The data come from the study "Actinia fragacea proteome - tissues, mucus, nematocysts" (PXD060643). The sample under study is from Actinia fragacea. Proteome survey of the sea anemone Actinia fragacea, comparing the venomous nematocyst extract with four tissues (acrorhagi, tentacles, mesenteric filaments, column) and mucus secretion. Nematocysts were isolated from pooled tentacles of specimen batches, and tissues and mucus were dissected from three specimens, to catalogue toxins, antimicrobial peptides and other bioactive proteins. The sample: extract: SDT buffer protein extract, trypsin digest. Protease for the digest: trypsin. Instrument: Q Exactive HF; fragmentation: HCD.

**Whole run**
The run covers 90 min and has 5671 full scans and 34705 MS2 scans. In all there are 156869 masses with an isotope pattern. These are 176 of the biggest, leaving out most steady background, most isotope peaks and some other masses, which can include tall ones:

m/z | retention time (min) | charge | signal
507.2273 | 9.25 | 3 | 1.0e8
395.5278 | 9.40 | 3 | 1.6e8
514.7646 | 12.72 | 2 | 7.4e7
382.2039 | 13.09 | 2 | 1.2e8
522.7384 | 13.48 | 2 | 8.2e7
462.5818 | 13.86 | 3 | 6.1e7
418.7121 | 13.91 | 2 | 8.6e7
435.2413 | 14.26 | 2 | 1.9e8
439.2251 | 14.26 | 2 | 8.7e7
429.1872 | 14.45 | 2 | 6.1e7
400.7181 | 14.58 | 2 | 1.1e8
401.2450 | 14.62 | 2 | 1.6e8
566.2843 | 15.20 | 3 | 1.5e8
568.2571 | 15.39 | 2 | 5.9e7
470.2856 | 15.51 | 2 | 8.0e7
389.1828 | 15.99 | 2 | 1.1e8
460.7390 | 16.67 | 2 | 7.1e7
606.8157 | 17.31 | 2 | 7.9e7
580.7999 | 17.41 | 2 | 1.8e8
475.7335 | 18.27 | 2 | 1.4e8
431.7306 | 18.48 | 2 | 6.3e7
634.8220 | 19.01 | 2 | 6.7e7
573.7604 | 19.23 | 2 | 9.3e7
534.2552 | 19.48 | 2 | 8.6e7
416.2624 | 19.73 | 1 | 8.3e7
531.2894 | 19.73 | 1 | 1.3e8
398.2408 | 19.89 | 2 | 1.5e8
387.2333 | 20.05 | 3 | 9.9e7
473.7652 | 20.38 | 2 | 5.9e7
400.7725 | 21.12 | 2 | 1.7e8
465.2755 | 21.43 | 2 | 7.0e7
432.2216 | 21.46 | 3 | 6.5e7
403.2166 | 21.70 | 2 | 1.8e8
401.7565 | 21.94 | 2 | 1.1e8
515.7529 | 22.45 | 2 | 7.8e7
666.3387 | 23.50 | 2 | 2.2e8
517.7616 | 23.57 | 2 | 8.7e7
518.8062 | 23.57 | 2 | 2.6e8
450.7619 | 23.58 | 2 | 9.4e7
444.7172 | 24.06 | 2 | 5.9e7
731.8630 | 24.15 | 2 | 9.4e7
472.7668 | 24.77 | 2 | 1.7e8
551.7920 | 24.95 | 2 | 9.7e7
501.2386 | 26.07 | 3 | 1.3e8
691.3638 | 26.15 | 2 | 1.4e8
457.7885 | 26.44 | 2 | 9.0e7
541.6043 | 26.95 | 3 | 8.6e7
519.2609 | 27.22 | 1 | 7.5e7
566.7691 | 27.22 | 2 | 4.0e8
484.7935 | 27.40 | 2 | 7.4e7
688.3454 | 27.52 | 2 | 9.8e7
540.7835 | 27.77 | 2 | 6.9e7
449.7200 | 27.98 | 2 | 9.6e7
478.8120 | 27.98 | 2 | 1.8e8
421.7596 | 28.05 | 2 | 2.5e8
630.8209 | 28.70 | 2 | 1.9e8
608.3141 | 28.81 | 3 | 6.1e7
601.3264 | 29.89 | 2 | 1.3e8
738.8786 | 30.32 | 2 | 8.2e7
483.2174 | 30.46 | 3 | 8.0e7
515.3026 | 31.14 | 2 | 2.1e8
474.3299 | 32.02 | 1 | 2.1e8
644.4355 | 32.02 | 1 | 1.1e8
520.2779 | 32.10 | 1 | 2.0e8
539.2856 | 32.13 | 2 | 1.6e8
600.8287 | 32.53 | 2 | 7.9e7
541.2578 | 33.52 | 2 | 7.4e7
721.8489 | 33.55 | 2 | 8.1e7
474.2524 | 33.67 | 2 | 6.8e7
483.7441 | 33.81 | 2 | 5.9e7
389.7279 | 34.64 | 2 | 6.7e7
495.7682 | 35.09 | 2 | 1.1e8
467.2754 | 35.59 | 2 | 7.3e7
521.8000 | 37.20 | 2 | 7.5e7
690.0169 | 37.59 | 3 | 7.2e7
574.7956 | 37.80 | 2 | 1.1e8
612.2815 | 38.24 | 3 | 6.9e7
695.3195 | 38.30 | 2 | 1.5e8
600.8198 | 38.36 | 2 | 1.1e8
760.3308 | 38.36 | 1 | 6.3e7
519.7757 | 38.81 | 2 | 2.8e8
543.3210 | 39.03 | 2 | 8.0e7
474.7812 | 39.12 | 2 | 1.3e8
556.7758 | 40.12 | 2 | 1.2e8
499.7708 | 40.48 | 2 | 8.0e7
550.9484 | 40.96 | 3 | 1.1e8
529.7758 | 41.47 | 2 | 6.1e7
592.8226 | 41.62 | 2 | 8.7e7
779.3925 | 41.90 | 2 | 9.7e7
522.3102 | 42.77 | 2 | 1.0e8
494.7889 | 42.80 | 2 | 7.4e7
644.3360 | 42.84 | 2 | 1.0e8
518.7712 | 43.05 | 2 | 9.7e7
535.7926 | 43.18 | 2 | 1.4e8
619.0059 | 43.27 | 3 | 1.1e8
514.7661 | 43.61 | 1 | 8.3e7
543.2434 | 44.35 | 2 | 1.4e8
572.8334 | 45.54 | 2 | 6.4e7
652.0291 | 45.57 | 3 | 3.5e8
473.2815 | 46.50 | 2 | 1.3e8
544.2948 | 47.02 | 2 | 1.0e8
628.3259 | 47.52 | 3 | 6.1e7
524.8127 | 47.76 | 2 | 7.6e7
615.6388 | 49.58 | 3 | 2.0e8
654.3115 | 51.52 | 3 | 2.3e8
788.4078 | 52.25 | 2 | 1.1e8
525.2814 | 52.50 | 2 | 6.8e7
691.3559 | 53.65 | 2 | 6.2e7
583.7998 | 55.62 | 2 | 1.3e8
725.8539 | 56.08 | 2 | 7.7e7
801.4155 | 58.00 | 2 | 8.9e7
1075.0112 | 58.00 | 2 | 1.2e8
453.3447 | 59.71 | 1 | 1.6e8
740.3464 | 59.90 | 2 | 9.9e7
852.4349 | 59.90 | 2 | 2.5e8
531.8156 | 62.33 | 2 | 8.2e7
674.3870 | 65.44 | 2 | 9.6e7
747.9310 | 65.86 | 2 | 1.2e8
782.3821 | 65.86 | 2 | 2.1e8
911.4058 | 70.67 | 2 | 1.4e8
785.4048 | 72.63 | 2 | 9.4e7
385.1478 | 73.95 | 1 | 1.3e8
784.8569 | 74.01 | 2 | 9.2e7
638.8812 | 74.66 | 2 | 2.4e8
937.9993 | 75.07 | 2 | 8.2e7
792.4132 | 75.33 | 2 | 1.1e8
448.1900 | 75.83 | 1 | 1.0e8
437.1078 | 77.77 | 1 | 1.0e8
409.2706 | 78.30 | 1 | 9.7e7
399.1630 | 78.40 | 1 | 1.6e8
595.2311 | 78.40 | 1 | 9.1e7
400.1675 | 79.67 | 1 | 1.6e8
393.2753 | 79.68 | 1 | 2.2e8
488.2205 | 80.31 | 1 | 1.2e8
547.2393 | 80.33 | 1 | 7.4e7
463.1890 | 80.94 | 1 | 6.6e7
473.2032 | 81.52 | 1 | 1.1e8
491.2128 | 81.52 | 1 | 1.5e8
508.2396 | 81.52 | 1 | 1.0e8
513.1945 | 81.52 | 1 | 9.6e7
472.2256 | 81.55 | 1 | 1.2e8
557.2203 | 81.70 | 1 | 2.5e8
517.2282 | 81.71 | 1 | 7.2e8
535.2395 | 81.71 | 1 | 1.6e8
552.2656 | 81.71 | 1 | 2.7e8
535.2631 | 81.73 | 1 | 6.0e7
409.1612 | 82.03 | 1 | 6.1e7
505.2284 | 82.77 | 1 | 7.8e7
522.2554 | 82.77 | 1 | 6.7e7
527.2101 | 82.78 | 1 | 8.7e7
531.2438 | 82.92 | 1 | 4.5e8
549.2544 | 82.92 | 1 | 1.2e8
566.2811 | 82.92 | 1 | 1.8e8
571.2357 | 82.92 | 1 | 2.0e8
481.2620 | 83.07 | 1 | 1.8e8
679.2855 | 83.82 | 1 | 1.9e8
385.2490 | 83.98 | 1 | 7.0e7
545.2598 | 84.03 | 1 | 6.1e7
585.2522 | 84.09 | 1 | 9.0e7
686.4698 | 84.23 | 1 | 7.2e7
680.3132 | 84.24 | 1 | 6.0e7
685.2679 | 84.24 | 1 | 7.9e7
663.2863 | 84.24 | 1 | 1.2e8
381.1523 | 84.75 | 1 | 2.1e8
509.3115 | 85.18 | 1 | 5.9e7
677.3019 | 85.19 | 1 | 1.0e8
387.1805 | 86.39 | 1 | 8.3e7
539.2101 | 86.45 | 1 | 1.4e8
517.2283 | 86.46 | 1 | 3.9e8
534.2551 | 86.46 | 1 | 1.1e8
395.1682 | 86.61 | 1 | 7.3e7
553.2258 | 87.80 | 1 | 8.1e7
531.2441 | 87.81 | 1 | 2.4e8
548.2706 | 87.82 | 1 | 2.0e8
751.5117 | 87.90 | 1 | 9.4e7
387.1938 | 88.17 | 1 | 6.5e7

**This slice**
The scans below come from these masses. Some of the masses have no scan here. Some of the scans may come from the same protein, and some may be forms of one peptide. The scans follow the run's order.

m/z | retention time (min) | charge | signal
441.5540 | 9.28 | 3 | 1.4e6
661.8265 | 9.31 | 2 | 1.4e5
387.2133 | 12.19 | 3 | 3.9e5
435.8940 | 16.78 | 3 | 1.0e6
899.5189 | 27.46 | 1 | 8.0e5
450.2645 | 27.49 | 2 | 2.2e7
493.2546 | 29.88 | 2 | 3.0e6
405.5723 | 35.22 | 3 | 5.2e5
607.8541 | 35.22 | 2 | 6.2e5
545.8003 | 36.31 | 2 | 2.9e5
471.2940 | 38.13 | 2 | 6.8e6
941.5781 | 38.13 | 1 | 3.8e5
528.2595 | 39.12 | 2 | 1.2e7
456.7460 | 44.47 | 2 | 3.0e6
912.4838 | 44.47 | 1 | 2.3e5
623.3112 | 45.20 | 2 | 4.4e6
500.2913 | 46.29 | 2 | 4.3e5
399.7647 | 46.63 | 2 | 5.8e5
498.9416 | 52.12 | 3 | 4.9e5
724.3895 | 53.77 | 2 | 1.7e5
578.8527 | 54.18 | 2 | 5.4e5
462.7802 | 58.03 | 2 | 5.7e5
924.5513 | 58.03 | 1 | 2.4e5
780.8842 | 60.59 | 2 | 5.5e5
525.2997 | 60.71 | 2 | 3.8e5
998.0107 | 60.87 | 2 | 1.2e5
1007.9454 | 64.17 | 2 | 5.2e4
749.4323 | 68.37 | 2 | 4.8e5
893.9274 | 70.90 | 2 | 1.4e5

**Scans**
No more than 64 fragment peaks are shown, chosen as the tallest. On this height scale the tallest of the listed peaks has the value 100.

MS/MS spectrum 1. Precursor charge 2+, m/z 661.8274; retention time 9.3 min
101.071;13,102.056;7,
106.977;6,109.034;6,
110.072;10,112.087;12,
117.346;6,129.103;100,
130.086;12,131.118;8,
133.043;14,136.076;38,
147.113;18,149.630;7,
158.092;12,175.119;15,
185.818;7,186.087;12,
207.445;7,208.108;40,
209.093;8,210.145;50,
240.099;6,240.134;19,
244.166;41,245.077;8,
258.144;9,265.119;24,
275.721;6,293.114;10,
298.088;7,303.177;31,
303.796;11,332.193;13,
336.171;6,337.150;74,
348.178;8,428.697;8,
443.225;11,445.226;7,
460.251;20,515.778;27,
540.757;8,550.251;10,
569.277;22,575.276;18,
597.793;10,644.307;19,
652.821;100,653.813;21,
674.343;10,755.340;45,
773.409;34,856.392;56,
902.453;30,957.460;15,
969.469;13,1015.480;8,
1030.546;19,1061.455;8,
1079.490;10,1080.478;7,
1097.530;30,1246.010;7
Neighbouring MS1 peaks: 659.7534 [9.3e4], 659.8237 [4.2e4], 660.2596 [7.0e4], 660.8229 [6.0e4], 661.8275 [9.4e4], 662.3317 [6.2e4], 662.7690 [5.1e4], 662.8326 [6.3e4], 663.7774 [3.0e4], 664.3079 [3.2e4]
Best match: QPQLTGEHEQR
Probability correct: 99%
Close rivals: none
Annotated peaks:
652.821: prec-H2O(2+)
337.150: b3-NH3
856.392: y7
755.340: y6
208.108: b2-H2O
303.177: y2
1097.530: y9
569.277: y4
175.119: y1
101.071: a1
969.469: y8
158.092: y1-NH3
112.087: imm R-NH3
110.072: imm H
597.793: y10(2+)
428.697: y7(2+)
540.757: y9-NH3(2+)
209.093: b2-NH3
102.056: imm E

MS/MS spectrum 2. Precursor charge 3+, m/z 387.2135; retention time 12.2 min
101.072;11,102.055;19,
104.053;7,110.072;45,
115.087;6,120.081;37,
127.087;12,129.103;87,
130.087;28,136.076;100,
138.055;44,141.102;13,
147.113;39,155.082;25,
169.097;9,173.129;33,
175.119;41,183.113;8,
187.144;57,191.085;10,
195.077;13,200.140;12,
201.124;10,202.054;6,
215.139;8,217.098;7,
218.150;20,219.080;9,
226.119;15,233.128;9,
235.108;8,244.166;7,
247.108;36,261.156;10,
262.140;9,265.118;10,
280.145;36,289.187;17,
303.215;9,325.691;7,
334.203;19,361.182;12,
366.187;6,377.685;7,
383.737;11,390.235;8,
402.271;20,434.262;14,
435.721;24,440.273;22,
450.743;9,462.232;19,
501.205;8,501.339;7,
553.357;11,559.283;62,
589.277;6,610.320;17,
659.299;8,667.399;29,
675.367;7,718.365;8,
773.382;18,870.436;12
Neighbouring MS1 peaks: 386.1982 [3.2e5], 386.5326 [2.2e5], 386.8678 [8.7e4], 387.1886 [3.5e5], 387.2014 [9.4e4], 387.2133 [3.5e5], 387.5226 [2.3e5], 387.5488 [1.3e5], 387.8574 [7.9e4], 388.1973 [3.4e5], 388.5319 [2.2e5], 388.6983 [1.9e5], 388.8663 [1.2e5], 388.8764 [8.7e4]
Best match: EYTVNIHKR
Probability correct: 99%
Close rivals: none
Annotated peaks:
136.076: imm Y
110.072: imm H
175.119: y1
667.399: y5
440.273: y3
102.055: a1
334.203: y5(2+)
434.262: y7(2+)
553.357: y4
383.737: y6(2+)
265.118: a2
303.215: y2
325.691: y5-NH3(2+)
Looks chimeric with: NKETGEVLAAK (3+, m/z 387.22): y1 147.113, y2 218.150, y3 289.187, y4 402.271, y5 501.339, b6 659.299

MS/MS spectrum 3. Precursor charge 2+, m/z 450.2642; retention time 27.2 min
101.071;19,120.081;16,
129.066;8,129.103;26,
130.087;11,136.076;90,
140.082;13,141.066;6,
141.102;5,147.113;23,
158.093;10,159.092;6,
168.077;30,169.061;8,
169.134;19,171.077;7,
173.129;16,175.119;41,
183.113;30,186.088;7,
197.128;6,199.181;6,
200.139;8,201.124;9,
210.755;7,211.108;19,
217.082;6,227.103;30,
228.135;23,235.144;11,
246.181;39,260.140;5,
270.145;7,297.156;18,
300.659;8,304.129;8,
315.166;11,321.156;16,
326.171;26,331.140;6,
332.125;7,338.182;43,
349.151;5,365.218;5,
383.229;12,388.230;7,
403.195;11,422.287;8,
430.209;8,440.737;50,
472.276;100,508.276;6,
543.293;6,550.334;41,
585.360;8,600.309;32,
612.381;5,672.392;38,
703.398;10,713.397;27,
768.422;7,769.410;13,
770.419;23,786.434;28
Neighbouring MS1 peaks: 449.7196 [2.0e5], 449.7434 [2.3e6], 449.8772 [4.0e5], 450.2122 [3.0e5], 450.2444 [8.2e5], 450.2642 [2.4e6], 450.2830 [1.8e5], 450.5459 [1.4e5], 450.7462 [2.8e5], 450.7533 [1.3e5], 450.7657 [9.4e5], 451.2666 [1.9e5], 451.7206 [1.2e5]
Best match: QVSIVEPK
Probability correct: 95%
Close rivals: none
Annotated peaks:
472.276: y4
672.392: y6
129.103: y1-H2O
326.171: internal VEP
228.135: b2
147.113: y1
101.071: a1
211.108: b2-NH3
297.156: b3-H2O
130.087: y1-NH3
315.166: b3
585.360: y5
200.139: a2

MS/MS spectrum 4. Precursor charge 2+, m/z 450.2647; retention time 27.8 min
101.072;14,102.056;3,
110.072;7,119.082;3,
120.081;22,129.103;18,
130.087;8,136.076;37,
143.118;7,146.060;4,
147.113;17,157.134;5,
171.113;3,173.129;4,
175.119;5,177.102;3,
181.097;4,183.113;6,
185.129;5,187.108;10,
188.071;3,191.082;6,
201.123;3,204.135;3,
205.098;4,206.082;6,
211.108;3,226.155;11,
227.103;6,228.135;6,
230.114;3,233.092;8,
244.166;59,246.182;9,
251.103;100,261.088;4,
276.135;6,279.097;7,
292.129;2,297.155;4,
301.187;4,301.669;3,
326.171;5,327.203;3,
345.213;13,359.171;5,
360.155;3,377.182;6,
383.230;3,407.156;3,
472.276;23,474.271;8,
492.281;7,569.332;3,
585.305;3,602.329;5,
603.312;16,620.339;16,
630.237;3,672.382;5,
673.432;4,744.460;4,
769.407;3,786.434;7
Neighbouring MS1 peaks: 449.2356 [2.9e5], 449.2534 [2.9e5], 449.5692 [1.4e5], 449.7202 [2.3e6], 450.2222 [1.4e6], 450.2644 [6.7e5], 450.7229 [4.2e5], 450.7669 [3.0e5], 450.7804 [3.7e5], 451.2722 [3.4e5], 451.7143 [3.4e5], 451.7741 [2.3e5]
The same precursor as scan 3. Shared peaks include scan 3's b2, y1 and y4.
Best match: QVSIVEPK
Probability correct: 95%
Close rivals: none
Annotated peaks:
244.166: y2
472.276: y4
129.103: y1-H2O
147.113: y1
101.072: a1
226.155: y2-H2O
130.087: y1-NH3
228.135: b2
326.171: internal VEP
297.155: b3-H2O
211.108: b2-NH3
102.056: imm E

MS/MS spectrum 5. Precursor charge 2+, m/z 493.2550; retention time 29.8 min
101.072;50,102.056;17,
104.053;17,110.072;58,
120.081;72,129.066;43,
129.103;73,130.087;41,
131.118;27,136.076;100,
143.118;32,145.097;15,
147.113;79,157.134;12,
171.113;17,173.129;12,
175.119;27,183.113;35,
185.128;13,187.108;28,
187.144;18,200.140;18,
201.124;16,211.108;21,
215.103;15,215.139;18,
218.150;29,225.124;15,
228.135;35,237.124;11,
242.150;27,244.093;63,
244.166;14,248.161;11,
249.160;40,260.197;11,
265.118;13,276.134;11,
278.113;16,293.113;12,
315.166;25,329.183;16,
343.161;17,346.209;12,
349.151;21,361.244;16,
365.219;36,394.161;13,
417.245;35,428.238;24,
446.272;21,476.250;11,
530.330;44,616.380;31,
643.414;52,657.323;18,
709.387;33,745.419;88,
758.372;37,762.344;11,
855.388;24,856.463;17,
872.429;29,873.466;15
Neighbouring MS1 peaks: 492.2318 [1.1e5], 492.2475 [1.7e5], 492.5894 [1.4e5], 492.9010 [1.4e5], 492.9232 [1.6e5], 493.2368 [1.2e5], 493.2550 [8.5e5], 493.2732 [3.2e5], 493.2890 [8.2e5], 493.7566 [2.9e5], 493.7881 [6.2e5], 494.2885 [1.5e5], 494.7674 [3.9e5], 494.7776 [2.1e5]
Best match: LNTYEFAK
Probability correct: 99%
Close rivals: none
Annotated peaks:
136.076: imm Y
147.113: y1
129.103: y1-H2O
120.081: imm F
130.087: y1-NH3
758.372: y6
365.219: y3
228.135: b2
218.150: y2
855.388: y7-NH3
211.108: b2-NH3
200.140: a2
657.323: y5
102.056: imm E
201.124: y2-NH3
329.183: b3
394.161: internal TYE
476.250: y4-H2O
Looks chimeric with: GADVILAQAK (2+, m/z 493.29): b2 129.066, b3 244.093, b4 343.161, y3 346.209, y4 417.245, y5 530.330, y6 643.414

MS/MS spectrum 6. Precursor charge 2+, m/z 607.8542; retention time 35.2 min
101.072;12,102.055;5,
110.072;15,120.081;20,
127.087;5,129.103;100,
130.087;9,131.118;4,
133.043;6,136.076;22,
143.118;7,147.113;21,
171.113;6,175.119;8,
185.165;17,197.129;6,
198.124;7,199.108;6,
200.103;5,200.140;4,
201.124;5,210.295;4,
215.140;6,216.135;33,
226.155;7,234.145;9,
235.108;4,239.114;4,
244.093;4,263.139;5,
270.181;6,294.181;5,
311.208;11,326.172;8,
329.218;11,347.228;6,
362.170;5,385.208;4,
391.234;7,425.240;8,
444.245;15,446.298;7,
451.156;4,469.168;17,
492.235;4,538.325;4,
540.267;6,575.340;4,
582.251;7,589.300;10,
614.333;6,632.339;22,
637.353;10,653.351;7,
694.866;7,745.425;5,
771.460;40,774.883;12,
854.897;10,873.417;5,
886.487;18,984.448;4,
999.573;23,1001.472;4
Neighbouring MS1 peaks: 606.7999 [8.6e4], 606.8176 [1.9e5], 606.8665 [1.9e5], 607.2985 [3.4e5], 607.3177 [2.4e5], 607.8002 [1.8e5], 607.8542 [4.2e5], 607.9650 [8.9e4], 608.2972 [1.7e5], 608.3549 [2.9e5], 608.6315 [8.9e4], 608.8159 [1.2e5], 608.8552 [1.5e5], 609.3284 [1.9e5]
Best match: SKLDPVEVLSK
Probability correct: 99%
Close rivals: none
Annotated peaks:
129.103: y1-H2O
771.460: y7
216.135: b2
999.573: y9
147.113: y1
886.487: y8
444.245: b4
311.208: b3-H2O
329.218: b3
130.087: y1-NH3
234.145: y2
425.240: internal LDPV
326.172: internal LDP
446.298: y4
198.124: b2-H2O
199.108: b2-NH3
347.228: y3
102.055: imm E
575.340: y5
538.325: internal PVEVL
385.208: b7(2+)

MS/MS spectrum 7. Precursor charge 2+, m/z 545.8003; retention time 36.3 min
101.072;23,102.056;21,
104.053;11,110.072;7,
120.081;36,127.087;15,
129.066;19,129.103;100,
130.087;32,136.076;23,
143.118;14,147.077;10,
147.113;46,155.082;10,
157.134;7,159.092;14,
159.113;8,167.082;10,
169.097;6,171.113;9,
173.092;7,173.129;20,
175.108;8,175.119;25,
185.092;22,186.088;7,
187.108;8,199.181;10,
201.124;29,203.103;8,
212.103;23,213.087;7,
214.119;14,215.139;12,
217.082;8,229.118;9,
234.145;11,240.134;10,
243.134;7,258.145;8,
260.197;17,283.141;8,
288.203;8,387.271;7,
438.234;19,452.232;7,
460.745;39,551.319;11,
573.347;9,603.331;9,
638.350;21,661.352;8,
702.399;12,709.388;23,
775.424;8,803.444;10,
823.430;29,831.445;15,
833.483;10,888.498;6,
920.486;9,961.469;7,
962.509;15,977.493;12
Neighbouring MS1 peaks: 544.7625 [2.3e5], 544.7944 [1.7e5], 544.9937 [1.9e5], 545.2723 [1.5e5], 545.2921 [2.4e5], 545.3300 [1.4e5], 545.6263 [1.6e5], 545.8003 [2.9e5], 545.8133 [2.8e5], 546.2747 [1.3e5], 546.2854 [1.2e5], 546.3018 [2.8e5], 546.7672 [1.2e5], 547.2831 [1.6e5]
Best match: LGPNASIGFSK
Probability correct: 99%
Close rivals: none
Annotated peaks:
129.103: y1-H2O
147.113: y1
460.745: y9(2+)
120.081: imm F
130.087: y1-NH3
823.430: y8
709.388: y7
638.350: y6
438.234: y4
143.118: a2
234.145: y2
551.319: y5
240.134: internal SIG-H2O
171.113: b2
920.486: y9
258.145: internal SIG
283.141: internal PNA
452.232: y9-NH3(2+)

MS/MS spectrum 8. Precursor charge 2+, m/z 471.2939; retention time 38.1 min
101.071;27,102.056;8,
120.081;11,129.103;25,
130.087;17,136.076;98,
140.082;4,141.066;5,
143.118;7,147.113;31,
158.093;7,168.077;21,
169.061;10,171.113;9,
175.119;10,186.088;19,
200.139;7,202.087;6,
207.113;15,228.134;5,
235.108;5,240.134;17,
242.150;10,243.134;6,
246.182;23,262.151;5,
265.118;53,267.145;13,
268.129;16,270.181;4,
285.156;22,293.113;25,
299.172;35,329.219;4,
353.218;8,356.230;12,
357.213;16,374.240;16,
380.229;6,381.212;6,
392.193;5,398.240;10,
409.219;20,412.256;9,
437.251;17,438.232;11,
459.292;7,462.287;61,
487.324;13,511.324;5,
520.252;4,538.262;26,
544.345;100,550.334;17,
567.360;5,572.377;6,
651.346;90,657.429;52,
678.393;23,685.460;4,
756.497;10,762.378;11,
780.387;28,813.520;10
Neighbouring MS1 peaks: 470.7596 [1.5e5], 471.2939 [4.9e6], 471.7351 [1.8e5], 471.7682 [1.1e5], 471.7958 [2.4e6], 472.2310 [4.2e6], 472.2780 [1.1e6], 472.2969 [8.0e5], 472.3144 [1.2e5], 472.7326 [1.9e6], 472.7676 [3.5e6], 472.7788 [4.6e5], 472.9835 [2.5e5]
Best match: QGVLGIQVK
Probability correct: 99%
Close rivals: none
Annotated peaks:
544.345: y5
462.287: prec-H2O(2+)
657.429: y6
299.172: internal GIQ
147.113: y1
101.071: a1
129.103: y1-H2O
678.393: b7-H2O
246.182: y2
285.156: b3
168.077: b2-H2O
186.088: b2
550.334: b6-H2O
437.251: b5-H2O
130.087: y1-NH3
357.213: y3-NH3
268.129: b3-NH3
374.240: y3
267.145: b3-H2O
487.324: y4
356.230: y3-H2O
438.232: b5-NH3
813.520: y8
242.150: internal IQ
756.497: y7
398.240: b4
169.061: b2-NH3
171.113: internal LG
412.256: internal LGIQ
143.118: internal LG-CO
200.139: internal QV-CO
158.093: a2
380.229: b4-H2O
381.212: b4-NH3
228.134: internal QV
329.219: y6(2+)
270.181: internal GVL

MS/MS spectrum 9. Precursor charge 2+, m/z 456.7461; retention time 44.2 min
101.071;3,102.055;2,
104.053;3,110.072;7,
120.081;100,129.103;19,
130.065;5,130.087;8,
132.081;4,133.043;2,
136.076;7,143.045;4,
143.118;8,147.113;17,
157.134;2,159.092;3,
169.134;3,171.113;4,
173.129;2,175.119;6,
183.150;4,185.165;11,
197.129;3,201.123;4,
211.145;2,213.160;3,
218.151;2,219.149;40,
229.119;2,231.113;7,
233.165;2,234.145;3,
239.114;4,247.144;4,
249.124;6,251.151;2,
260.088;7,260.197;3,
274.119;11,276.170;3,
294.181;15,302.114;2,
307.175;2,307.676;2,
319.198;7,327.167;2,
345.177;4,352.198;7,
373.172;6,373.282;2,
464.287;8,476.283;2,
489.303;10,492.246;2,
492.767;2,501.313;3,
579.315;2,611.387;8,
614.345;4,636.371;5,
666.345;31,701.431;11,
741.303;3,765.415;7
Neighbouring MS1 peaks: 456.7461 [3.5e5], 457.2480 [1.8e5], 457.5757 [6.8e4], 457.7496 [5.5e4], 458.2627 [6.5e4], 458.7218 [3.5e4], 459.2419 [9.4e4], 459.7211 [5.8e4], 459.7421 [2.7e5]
Best match: FVSDGLFK
Probability correct: 99%
Close rivals: none
Annotated peaks:
120.081: imm F
219.149: a2
666.345: y6
129.103: y1-H2O
147.113: y1
294.181: y2
464.287: y4
143.118: internal GL-CO
130.087: y1-NH3
260.088: internal SDG
765.415: y7
373.172: internal SDGL
247.144: b2
171.113: internal GL
276.170: y2-H2O
579.315: y5

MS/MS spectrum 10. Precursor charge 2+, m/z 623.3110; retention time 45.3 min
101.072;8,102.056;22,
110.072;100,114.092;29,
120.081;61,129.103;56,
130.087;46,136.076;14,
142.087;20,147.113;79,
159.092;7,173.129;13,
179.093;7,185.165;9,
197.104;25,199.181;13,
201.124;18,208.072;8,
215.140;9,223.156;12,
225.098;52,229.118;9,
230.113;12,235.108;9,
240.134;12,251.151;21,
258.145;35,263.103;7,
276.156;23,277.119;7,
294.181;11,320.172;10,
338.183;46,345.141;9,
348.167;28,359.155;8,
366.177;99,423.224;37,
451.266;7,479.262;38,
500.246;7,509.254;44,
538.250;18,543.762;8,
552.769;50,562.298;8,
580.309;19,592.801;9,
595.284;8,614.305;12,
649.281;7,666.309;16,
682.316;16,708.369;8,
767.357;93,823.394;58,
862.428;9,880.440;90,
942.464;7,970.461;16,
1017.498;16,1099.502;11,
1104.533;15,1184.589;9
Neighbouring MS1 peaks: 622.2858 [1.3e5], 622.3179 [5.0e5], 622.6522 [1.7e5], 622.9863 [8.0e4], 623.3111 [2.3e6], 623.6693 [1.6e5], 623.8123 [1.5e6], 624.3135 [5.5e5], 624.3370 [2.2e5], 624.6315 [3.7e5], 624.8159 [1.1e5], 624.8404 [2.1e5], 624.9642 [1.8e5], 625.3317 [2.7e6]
Best match: [+42.0106]-VSHLTQDFEK
Probability correct: 99%
Close rivals: none
Annotated peaks:
110.072: imm H
366.177: b3
767.357: y6
880.440: y7
147.113: y1
120.081: imm F
823.394: b7
129.103: y1-H2O
225.098: internal SH
552.769: y9(2+)
130.087: y1-NH3
338.183: a3
509.254: y8(2+)
479.262: b4
423.224: y3
258.145: y2-H2O
114.092: a1
348.167: b3-H2O
197.104: internal SH-CO
276.156: y2
102.056: imm E
251.151: internal HL
142.087: b1
580.309: b5
538.250: y4
201.124: a2
1017.498: y8
666.309: y5
970.461: b8
1104.533: y9
223.156: internal HL-CO
614.305: prec-H2O(2+)
230.113: internal TQ
1099.502: b9
862.428: y7-H2O
215.140: internal LT
235.108: internal DF-CO
229.118: b2
345.141: internal TQD
708.369: b6
562.298: b5-H2O
543.762: y9-H2O(2+)
101.072: imm Q
500.246: y8-H2O(2+)
451.266: a4
649.281: y5-NH3
277.119: internal FE
263.103: internal DF
942.464: a8

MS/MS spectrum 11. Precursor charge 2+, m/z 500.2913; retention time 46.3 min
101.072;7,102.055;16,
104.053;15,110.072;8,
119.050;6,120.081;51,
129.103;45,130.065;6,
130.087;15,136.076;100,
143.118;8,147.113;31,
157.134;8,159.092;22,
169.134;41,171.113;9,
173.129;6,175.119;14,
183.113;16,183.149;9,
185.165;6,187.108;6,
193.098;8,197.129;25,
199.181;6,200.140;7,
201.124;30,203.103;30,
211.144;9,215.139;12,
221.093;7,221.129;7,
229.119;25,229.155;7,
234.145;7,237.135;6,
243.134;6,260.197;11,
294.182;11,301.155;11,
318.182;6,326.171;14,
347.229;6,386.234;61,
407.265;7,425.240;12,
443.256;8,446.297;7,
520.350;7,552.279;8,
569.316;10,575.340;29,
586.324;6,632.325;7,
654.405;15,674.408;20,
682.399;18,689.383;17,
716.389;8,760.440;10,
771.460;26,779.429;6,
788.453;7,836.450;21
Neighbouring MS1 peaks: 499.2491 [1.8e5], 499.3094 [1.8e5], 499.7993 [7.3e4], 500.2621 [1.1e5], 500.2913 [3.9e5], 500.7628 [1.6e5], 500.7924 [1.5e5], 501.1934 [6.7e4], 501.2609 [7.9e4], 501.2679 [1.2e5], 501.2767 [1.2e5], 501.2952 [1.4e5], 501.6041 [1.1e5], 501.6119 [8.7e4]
Compared with scan 6, this peptide measures about 215.13 Da lighter. Shared peaks include scan 6's y1, y2, y3, y4, y5 and y7. Moved by the same mass: that scan's b4 to 229.119 (b2 here).
Best match: LDPVEVLSK
Probability correct: 99%
Close rivals: none
Annotated peaks:
386.234: y7(2+)
129.103: y1-H2O
147.113: y1
201.124: a2
575.340: y5
771.460: y7
229.119: b2
674.408: y6
102.055: imm E
130.087: y1-NH3
326.171: b3
215.139: y4-NH3(2+)
425.240: b4
234.145: y2
446.297: y4
347.229: y3

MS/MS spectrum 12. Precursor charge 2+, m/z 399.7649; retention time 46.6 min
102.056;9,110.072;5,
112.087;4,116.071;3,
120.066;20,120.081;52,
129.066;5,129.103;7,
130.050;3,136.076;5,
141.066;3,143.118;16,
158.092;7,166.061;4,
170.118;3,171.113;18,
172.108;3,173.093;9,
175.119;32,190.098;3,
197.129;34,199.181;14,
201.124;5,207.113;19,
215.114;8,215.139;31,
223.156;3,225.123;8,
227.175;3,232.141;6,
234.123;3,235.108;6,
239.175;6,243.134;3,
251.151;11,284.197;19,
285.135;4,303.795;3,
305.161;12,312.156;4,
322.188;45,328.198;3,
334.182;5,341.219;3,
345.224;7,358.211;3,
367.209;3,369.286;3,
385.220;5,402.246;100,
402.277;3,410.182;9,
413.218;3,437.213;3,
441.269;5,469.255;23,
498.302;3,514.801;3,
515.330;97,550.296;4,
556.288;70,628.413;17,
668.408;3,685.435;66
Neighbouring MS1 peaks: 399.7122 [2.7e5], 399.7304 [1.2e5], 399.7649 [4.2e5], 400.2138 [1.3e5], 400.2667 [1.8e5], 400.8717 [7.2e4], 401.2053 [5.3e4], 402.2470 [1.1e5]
Best match: LGIIGLGR
Probability correct: 99%
Close rivals: none
Annotated peaks:
402.246: y4
515.330: y5
685.435: y7
175.119: y1
284.197: b3
171.113: b2
628.413: y6
143.118: a2
199.181: internal II-CO
215.114: y2-NH3
158.092: y1-NH3
345.224: y3
232.141: y2
385.220: y4-NH3
112.087: imm R-NH3
668.408: y7-NH3
341.219: internal GIIG
498.302: y5-NH3
227.175: internal II
328.198: y3-NH3

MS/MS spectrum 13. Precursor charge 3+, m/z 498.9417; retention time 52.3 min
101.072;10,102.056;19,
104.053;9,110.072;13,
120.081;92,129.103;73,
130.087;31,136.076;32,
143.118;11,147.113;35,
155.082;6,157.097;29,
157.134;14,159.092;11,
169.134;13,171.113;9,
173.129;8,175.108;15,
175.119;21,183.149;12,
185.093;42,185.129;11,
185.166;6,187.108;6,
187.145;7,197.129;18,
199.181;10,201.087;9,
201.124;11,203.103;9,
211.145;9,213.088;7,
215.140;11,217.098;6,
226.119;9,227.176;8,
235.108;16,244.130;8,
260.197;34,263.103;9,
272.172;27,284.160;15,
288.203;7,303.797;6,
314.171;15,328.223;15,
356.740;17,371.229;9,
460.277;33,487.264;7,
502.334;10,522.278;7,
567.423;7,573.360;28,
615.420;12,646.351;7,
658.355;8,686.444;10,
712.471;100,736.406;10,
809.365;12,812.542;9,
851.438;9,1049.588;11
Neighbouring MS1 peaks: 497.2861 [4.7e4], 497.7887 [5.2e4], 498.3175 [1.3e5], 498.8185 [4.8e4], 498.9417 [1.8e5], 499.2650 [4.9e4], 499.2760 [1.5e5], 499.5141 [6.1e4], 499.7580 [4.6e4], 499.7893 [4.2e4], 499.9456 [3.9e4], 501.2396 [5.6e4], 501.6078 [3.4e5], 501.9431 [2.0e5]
Best match: TTDKSFELLAEIK
Probability correct: 99%
Close rivals: none
Annotated peaks:
120.081: imm F
129.103: y1-H2O
185.093: b2-H2O
147.113: y1
260.197: y2
460.277: y4
130.087: y1-NH3
573.360: y5
102.056: imm E
175.108: a2
314.171: internal LAE
809.365: b7
1049.588: y9
686.444: y6
203.103: b2
371.229: y3-H2O

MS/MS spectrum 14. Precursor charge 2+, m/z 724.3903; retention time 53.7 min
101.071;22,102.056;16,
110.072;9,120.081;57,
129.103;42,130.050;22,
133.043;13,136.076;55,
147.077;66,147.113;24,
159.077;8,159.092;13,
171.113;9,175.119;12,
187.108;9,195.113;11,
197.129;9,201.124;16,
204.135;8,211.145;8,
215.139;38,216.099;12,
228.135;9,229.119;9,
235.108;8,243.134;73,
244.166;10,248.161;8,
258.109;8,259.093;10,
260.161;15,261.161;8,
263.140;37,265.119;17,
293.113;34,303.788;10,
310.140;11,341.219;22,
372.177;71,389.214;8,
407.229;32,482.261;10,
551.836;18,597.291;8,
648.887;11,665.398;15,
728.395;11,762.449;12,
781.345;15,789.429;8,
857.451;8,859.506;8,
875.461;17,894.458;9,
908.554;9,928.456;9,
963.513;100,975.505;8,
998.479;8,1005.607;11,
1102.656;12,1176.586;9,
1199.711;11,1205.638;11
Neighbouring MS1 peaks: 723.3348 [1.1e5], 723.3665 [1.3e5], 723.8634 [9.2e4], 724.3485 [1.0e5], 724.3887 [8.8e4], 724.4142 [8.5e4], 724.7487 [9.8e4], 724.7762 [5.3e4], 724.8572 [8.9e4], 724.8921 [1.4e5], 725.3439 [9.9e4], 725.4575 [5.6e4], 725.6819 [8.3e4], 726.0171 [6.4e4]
Best match: LEEIPASYIEGVK
Probability correct: 90%
Close rivals: none
Annotated peaks:
963.513: y9
243.134: b2
372.177: b3
136.076: imm Y
129.103: y1-H2O
215.139: a2
147.113: y1
102.056: imm E
1205.638: y11
482.261: y9(2+)
389.214: y7-H2O(2+)

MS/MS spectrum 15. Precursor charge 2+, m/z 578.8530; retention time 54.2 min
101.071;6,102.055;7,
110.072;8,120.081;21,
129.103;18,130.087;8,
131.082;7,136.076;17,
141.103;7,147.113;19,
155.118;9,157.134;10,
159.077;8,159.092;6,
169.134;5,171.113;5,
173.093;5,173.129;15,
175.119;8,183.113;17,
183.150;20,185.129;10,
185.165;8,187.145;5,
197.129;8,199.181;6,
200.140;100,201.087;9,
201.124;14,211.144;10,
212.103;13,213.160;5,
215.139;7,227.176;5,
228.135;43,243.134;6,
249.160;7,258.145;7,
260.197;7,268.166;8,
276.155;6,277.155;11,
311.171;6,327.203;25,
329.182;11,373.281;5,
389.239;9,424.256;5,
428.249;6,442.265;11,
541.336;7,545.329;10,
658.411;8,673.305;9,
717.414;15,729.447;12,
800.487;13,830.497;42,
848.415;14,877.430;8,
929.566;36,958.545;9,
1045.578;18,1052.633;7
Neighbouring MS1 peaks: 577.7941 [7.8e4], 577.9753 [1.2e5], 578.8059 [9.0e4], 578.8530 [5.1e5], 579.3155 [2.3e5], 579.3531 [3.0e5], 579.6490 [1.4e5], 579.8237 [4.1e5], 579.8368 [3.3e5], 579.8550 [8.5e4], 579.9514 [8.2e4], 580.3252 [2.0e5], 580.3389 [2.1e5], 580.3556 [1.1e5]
Best match: NLVLNTLIEK
Probability correct: 99%
Close rivals: none
Annotated peaks:
200.140: a2
228.135: b2
830.497: y7
929.566: y8
327.203: b3
147.113: y1
129.103: y1-H2O
717.414: y6
329.182: internal LNT
442.265: internal LNTL
389.239: y3
130.087: y1-NH3
258.145: y2-H2O
102.055: imm E
311.171: internal LNT-H2O
276.155: y2
428.249: internal VLNT
Looks chimeric with: ASAEAALADVLK (2+, m/z 579.82): b2 159.077, y2 260.197, y5 545.329, y6 658.411, y7 729.447, y8 800.487

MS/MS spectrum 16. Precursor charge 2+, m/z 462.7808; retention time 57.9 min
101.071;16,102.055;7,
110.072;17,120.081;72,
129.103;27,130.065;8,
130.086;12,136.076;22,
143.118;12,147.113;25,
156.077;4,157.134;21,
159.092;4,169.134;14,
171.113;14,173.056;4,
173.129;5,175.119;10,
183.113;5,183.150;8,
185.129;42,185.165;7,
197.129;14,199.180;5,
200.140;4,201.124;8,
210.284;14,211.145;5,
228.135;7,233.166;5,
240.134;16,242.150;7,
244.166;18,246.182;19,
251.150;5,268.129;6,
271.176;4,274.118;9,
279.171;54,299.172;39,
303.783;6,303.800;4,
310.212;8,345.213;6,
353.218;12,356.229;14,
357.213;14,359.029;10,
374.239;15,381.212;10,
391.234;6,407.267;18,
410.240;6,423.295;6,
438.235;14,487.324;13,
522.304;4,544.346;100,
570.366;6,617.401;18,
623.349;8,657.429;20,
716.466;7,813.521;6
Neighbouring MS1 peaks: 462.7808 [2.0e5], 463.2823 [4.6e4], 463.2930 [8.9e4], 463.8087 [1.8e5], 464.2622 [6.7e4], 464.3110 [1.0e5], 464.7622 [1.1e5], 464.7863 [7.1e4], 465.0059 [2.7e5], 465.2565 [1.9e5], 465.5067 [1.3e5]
Against scan 8, the neutral mass is about 17.03 Da lighter. Shared peaks include that scan's y1, y2, y3, y4, y5, y6 and y8. Moved by the same mass: scan 8's b3 to 268.129, b4 to 381.212.
Best match: [-17.0265]-QGVLGIQVK
Probability correct: 99%
Close rivals: none
Annotated peaks:
544.346: y5
299.172: internal GIQ
129.103: y1-H2O
147.113: y1
657.429: y6
246.182: y2
244.166: y4(2+)
407.267: y8(2+)
240.134: a3
101.071: imm Q
374.239: y3
356.229: y3-H2O
357.213: y3-NH3
438.235: b5
487.324: y4
130.086: y1-NH3
353.218: a4
381.212: b4
813.521: y8
410.240: a5
268.129: b3

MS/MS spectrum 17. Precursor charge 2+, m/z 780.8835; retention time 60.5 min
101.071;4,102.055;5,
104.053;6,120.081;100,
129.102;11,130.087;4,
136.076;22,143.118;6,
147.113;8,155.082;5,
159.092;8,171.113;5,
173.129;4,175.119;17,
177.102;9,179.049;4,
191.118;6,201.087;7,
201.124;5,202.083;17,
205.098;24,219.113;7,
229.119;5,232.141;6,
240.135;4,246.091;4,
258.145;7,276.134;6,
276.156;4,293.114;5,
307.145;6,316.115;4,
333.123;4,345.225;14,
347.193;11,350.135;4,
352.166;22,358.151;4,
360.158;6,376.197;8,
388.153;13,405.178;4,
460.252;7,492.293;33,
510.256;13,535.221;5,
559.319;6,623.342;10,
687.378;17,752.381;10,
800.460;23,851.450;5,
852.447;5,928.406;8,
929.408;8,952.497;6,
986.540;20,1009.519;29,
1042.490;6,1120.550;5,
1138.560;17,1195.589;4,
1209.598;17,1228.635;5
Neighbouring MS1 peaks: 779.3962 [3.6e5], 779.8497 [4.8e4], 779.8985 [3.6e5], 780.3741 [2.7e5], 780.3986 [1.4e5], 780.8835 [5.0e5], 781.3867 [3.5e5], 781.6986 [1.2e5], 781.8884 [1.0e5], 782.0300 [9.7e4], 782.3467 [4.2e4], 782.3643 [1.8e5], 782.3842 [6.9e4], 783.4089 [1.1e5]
Best match: FGFAEGTVELYAEK
Probability correct: 99%
Close rivals: none
Annotated peaks:
120.081: imm F
1009.519: y9
205.098: b2
352.166: b3
136.076: imm Y
1138.560: y10
1209.598: y11
510.256: y4
347.193: y3
129.102: y1-H2O
752.381: y6
623.342: y5
177.102: a2
147.113: y1
219.113: internal FA
201.087: internal AE
258.145: y2-H2O
276.134: internal GFA
952.497: y8
191.118: internal FA-CO
201.124: internal TV
852.447: y7 isotope
851.450: y7
229.119: internal VE
102.055: imm E
1120.550: y10-H2O
276.156: y2
173.129: internal TV-CO
130.087: y1-NH3
405.178: internal GFAE

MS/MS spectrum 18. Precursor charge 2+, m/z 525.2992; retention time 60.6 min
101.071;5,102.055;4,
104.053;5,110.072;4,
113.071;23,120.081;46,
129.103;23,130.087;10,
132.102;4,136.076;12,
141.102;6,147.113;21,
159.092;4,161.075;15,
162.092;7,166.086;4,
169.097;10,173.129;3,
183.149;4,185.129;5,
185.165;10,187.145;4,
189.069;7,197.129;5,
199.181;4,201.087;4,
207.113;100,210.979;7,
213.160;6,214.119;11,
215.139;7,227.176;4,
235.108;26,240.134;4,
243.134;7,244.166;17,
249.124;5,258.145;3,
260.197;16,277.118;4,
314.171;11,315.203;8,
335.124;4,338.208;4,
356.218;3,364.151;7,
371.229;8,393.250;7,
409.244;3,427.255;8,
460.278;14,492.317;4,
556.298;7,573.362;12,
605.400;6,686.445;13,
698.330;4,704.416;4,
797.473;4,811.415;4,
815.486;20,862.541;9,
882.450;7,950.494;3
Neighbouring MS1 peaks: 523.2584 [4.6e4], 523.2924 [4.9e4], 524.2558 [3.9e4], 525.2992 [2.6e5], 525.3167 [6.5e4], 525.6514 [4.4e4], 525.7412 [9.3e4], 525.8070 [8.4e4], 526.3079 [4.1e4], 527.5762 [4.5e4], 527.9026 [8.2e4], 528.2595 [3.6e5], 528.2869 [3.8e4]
Relative to scan 13, this peptide measures about 445.22 Da lighter. Recurring here: that scan's y1, y2, y4, y5 and y6. Shifted by that mass: scan 13's b7 to 364.151 (b3 here).
Best match: SFELLAEIK
Probability correct: 99%
Close rivals: none
Annotated peaks:
207.113: a2
120.081: imm F
235.108: b2
129.103: y1-H2O
147.113: y1
815.486: y7
260.197: y2
460.278: y4
686.445: y6
573.362: y5
314.171: internal LAE
130.087: y1-NH3
427.255: internal ELLA
371.229: y3-H2O
364.151: b3
215.139: internal EL-CO
243.134: internal EL
185.129: internal LA
249.124: internal FE-CO
201.087: internal AE
102.055: imm E
277.118: internal FE
338.208: internal ELL-H2O
199.181: internal LL-CO
227.176: internal LL
797.473: y7-H2O
356.218: internal ELL

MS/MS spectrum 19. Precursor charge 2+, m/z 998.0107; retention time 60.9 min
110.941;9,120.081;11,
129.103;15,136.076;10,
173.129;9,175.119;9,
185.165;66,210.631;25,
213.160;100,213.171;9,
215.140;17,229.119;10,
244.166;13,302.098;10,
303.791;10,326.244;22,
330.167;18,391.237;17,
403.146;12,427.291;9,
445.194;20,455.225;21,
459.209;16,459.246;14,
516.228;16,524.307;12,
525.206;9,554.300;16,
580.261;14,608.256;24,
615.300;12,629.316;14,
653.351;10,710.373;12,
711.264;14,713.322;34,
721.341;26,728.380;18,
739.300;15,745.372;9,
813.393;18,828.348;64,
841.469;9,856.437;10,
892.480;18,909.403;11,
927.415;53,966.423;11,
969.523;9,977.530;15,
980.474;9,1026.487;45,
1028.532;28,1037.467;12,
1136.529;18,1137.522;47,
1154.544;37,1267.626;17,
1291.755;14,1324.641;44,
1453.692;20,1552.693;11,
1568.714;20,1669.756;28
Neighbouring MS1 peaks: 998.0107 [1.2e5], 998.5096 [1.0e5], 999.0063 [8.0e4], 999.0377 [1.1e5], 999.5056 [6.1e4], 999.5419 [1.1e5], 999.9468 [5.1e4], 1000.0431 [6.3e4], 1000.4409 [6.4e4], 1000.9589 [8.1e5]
Best match: LVLTDEGIQVVDNGSHEAV
Probability correct: 99%
Close rivals: none
Annotated peaks:
213.160: b2
185.165: a2
828.348: y8
927.415: y9
1137.522: y11-NH3
1026.487: y10
1324.641: y13
1154.544: y11
713.322: y7
1669.756: y16
326.244: b3
455.225: y4
1568.714: y15
1453.692: y14
728.380: b7
330.167: internal LTD
1136.529: y11-H2O
1267.626: y12
215.140: internal LT
459.209: internal LTDE
710.373: b7-H2O
403.146: internal TDEG
524.307: b5-H2O
909.403: y9-H2O
653.351: b6-H2O
302.098: internal DEG
841.469: b8
427.291: b4
969.523: b9

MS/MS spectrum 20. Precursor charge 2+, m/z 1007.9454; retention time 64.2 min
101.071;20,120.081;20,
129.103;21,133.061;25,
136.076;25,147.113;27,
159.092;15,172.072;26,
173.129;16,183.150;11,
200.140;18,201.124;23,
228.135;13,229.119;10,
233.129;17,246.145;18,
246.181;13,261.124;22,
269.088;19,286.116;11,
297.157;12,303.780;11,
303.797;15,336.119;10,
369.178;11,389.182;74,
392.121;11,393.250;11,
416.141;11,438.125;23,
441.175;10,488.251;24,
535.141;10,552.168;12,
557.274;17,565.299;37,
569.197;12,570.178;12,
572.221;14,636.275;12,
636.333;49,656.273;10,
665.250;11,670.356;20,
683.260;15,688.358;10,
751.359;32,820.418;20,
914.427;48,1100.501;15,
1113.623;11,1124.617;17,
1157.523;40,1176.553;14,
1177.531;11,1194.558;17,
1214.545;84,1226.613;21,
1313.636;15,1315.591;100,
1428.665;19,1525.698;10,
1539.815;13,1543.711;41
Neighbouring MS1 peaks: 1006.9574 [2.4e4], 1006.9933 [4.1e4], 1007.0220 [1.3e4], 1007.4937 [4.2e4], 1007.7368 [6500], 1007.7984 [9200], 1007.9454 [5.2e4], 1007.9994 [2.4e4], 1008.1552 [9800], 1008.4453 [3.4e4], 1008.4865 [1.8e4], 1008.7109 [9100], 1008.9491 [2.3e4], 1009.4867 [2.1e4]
Best match: GNNGEDLTGGWYDAGDFVK
Probability correct: 99%
Close rivals: none
Annotated peaks:
1315.591: y12
1214.545: y11
636.333: y6
914.427: y8
1543.711: y14
1157.523: y10
565.299: y5
751.359: y7
147.113: y1
172.072: b2
136.076: imm Y
201.124: internal DL-CO
129.103: y1-H2O
120.081: imm F
269.088: b3-NH3
1428.665: y13
159.092: imm W
1100.501: y9
683.260: b7-NH3
246.181: y2
569.197: b6-H2O
570.178: b6-NH3
416.141: internal NGED
286.116: b3
393.250: y3
229.119: internal DL
1525.698: y14-H2O

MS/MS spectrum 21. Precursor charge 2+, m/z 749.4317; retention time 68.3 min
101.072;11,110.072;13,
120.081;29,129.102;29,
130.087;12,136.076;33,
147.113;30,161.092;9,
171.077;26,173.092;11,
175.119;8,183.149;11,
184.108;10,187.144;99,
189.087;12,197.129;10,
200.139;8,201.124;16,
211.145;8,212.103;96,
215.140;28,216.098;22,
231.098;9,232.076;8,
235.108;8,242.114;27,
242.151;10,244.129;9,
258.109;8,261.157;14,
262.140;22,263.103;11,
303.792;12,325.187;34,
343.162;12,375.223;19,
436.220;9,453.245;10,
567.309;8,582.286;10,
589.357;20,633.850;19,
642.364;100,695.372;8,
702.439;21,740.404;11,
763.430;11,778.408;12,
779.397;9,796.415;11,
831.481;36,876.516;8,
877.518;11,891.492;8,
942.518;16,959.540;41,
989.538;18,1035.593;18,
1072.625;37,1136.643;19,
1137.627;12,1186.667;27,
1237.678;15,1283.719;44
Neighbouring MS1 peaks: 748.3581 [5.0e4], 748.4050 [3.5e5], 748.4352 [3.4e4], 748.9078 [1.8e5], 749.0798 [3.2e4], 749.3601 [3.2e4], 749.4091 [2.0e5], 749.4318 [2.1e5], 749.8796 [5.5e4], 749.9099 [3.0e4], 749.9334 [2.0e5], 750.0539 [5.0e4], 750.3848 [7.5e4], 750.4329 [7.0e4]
Best match: TLPNIQELTILDK
Probability correct: 99%
Close rivals: none
Annotated peaks:
642.364: y11(2+)
187.144: a2
212.103: internal PN
1283.719: y11
959.540: y8
1072.625: y9
831.481: y7
325.187: internal LPN
147.113: y1
129.102: y1-H2O
215.140: b2
1186.667: y10
262.140: y2
702.439: y6
589.357: y5
633.850: y11-NH3(2+)
375.223: y3
942.518: y8-NH3
130.087: y1-NH3
778.408: b7-H2O
183.149: internal LP-CO
101.072: imm Q
796.415: b7
453.245: internal PNIQ
184.108: internal PN-CO
197.129: b2-H2O
242.151: internal IQ
582.286: internal PNIQE
779.397: b7-NH3
244.129: y2-H2O
211.145: internal LP
258.109: internal QE
891.492: b8-H2O
695.372: internal PNIQEL

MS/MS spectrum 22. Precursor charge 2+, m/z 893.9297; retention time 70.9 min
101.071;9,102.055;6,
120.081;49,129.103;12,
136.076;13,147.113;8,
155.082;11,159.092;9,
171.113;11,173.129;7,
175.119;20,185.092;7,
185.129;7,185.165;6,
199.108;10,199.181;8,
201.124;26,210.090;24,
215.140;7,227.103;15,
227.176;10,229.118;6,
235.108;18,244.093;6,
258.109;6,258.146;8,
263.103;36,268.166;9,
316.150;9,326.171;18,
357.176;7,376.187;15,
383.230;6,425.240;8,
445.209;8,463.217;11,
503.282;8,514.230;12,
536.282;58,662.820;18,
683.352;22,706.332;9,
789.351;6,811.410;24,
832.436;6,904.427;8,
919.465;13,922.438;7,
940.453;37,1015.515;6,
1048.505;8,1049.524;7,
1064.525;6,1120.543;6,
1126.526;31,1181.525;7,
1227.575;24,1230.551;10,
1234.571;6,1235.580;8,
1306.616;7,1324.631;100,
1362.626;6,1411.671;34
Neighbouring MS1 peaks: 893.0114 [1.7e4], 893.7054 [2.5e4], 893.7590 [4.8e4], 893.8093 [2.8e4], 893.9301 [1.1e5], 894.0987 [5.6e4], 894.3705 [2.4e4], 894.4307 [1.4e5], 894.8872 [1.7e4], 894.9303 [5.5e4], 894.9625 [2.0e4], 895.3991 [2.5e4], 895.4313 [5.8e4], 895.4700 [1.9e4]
Best match: FDISPTWEQFPTYR
Probability correct: 99%
Close rivals: none
Annotated peaks:
1324.631: y10
536.282: y4
120.081: imm F
940.453: y7
263.103: b2
1411.671: y11
1126.526: y8
201.124: internal IS
811.410: y6
1227.575: y9
683.352: y5
175.119: y1
235.108: a2
662.820: y10(2+)
376.187: b3
136.076: imm Y
514.230: internal PTWE
463.217: b4
171.113: internal PT-CO
199.108: internal PT
101.071: imm Q
316.150: internal DIS
159.092: imm W
706.332: y11(2+)
445.209: b4-H2O
185.092: internal SP
1306.616: y10-H2O
173.129: internal IS-CO
922.438: y7-H2O
258.109: internal EQ
102.055: imm E
229.118: internal DI
789.351: internal PTWEQF

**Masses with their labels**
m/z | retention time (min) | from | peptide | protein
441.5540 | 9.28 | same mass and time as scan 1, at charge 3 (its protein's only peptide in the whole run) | QPQLTGEHEQR | Uncharacterized protein LOC116301201 isoform X1 (A0A6P8IGX7) (rests on one peptide)
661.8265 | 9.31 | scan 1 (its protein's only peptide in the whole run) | QPQLTGEHEQR | Uncharacterized protein LOC116301201 isoform X1 (A0A6P8IGX7) (rests on one peptide)
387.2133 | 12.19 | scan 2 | EYTVNIHKR | Large ribosomal subunit protein eL31 (A0A6P8J5Y1)
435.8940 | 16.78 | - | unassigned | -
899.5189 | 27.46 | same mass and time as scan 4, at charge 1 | QVSIVEPK | 40S ribosomal protein S3 (A0A6P8IHX1)
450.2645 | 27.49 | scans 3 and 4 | QVSIVEPK | 40S ribosomal protein S3 (A0A6P8IHX1)
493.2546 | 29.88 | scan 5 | LNTYEFAK | phenylalanine--tRNA ligase (A0A6P8HDA5)
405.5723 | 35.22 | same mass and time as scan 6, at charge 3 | SKLDPVEVLSK | D-3-phosphoglycerate dehydrogenase (A0A6P8IZV0)
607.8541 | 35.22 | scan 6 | SKLDPVEVLSK | D-3-phosphoglycerate dehydrogenase (A0A6P8IZV0)
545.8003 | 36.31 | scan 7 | LGPNASIGFSK | phenylalanine--tRNA ligase (A0A6P8HDA5)
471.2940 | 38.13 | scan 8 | QGVLGIQVK | 40S ribosomal protein S3 (A0A6P8IHX1)
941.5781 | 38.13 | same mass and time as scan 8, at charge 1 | QGVLGIQVK | 40S ribosomal protein S3 (A0A6P8IHX1)
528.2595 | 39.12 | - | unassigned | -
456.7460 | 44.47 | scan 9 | FVSDGLFK | 40S ribosomal protein S3 (A0A6P8IHX1)
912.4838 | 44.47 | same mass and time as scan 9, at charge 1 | FVSDGLFK | 40S ribosomal protein S3 (A0A6P8IHX1)
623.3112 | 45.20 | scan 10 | [+42.0106]-VSHLTQDFEK | phenylalanine--tRNA ligase (A0A6P8HDA5)
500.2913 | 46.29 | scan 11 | LDPVEVLSK | D-3-phosphoglycerate dehydrogenase (A0A6P8IZV0)
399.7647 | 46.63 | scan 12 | LGIIGLGR | D-3-phosphoglycerate dehydrogenase (A0A6P8IZV0)
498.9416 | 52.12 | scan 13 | TTDKSFELLAEIK | Uncharacterized protein LOC116298050 isoform X1 (A0A6P8I465)
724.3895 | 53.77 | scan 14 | LEEIPASYIEGVK | phenylalanine--tRNA ligase (A0A6P8HDA5)
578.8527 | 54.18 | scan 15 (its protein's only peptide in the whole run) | NLVLNTLIEK | Uncharacterized protein LOC116289637 (A0A6P8H7P9) (rests on one peptide)
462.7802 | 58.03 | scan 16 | [-17.0265]-QGVLGIQVK | 40S ribosomal protein S3 (A0A6P8IHX1)
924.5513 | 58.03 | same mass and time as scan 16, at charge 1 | [-17.0265]-QGVLGIQVK | 40S ribosomal protein S3 (A0A6P8IHX1)
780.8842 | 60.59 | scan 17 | FGFAEGTVELYAEK | 40S ribosomal protein S3 (A0A6P8IHX1)
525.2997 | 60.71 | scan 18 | SFELLAEIK | Uncharacterized protein LOC116298050 isoform X1 (A0A6P8I465)
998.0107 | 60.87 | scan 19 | LVLTDEGIQVVDNGSHEAV | phenylalanine--tRNA ligase (A0A6P8HDA5)
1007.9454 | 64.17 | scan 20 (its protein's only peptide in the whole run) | GNNGEDLTGGWYDAGDFVK | Endoglucanase (A0A6P8I1A1) (rests on one peptide)
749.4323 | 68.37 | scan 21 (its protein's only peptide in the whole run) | TLPNIQELTILDK | Metalloendopeptidase (A0A6P8IPE1) (rests on one peptide)
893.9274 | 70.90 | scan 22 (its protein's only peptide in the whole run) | FDISPTWEQFPTYR | NADH dehydrogenase [ubiquinone] iron-sulfur protein 3, mitochondrial (A0A6P8IGI9) (rests on one peptide)

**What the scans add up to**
- Scans 3, 4, 8, 9, 16 and 17: 4 peptides of 40S ribosomal protein S3 (LOC116301252, A0A6P8IHX1, Actinia tenebrosa). These scans cover residues 11-18, 77-90, 179-187 and 207-214 of its 236 residues.
- Scans 5, 7, 10, 14 and 19: 5 peptides of phenylalanine--tRNA ligase (LOC116287962, A0A6P8HDA5, Actinia tenebrosa). These scans cover residues 2-11, 23-30, 63-81, 99-109 and 290-302 of its 502 residues.
- Scans 6, 11 and 12: 3 peptides of D-3-phosphoglycerate dehydrogenase (LOC116306782, A0A6P8IZV0, Actinia tenebrosa). These scans cover residues 150-157 and 466-476 of its 530 residues.
- Scans 13 and 18: 2 peptides of Uncharacterized protein LOC116298050 isoform X1 (LOC116298050, A0A6P8I465, Actinia tenebrosa). These scans cover residues 112-124 of its 769 residues.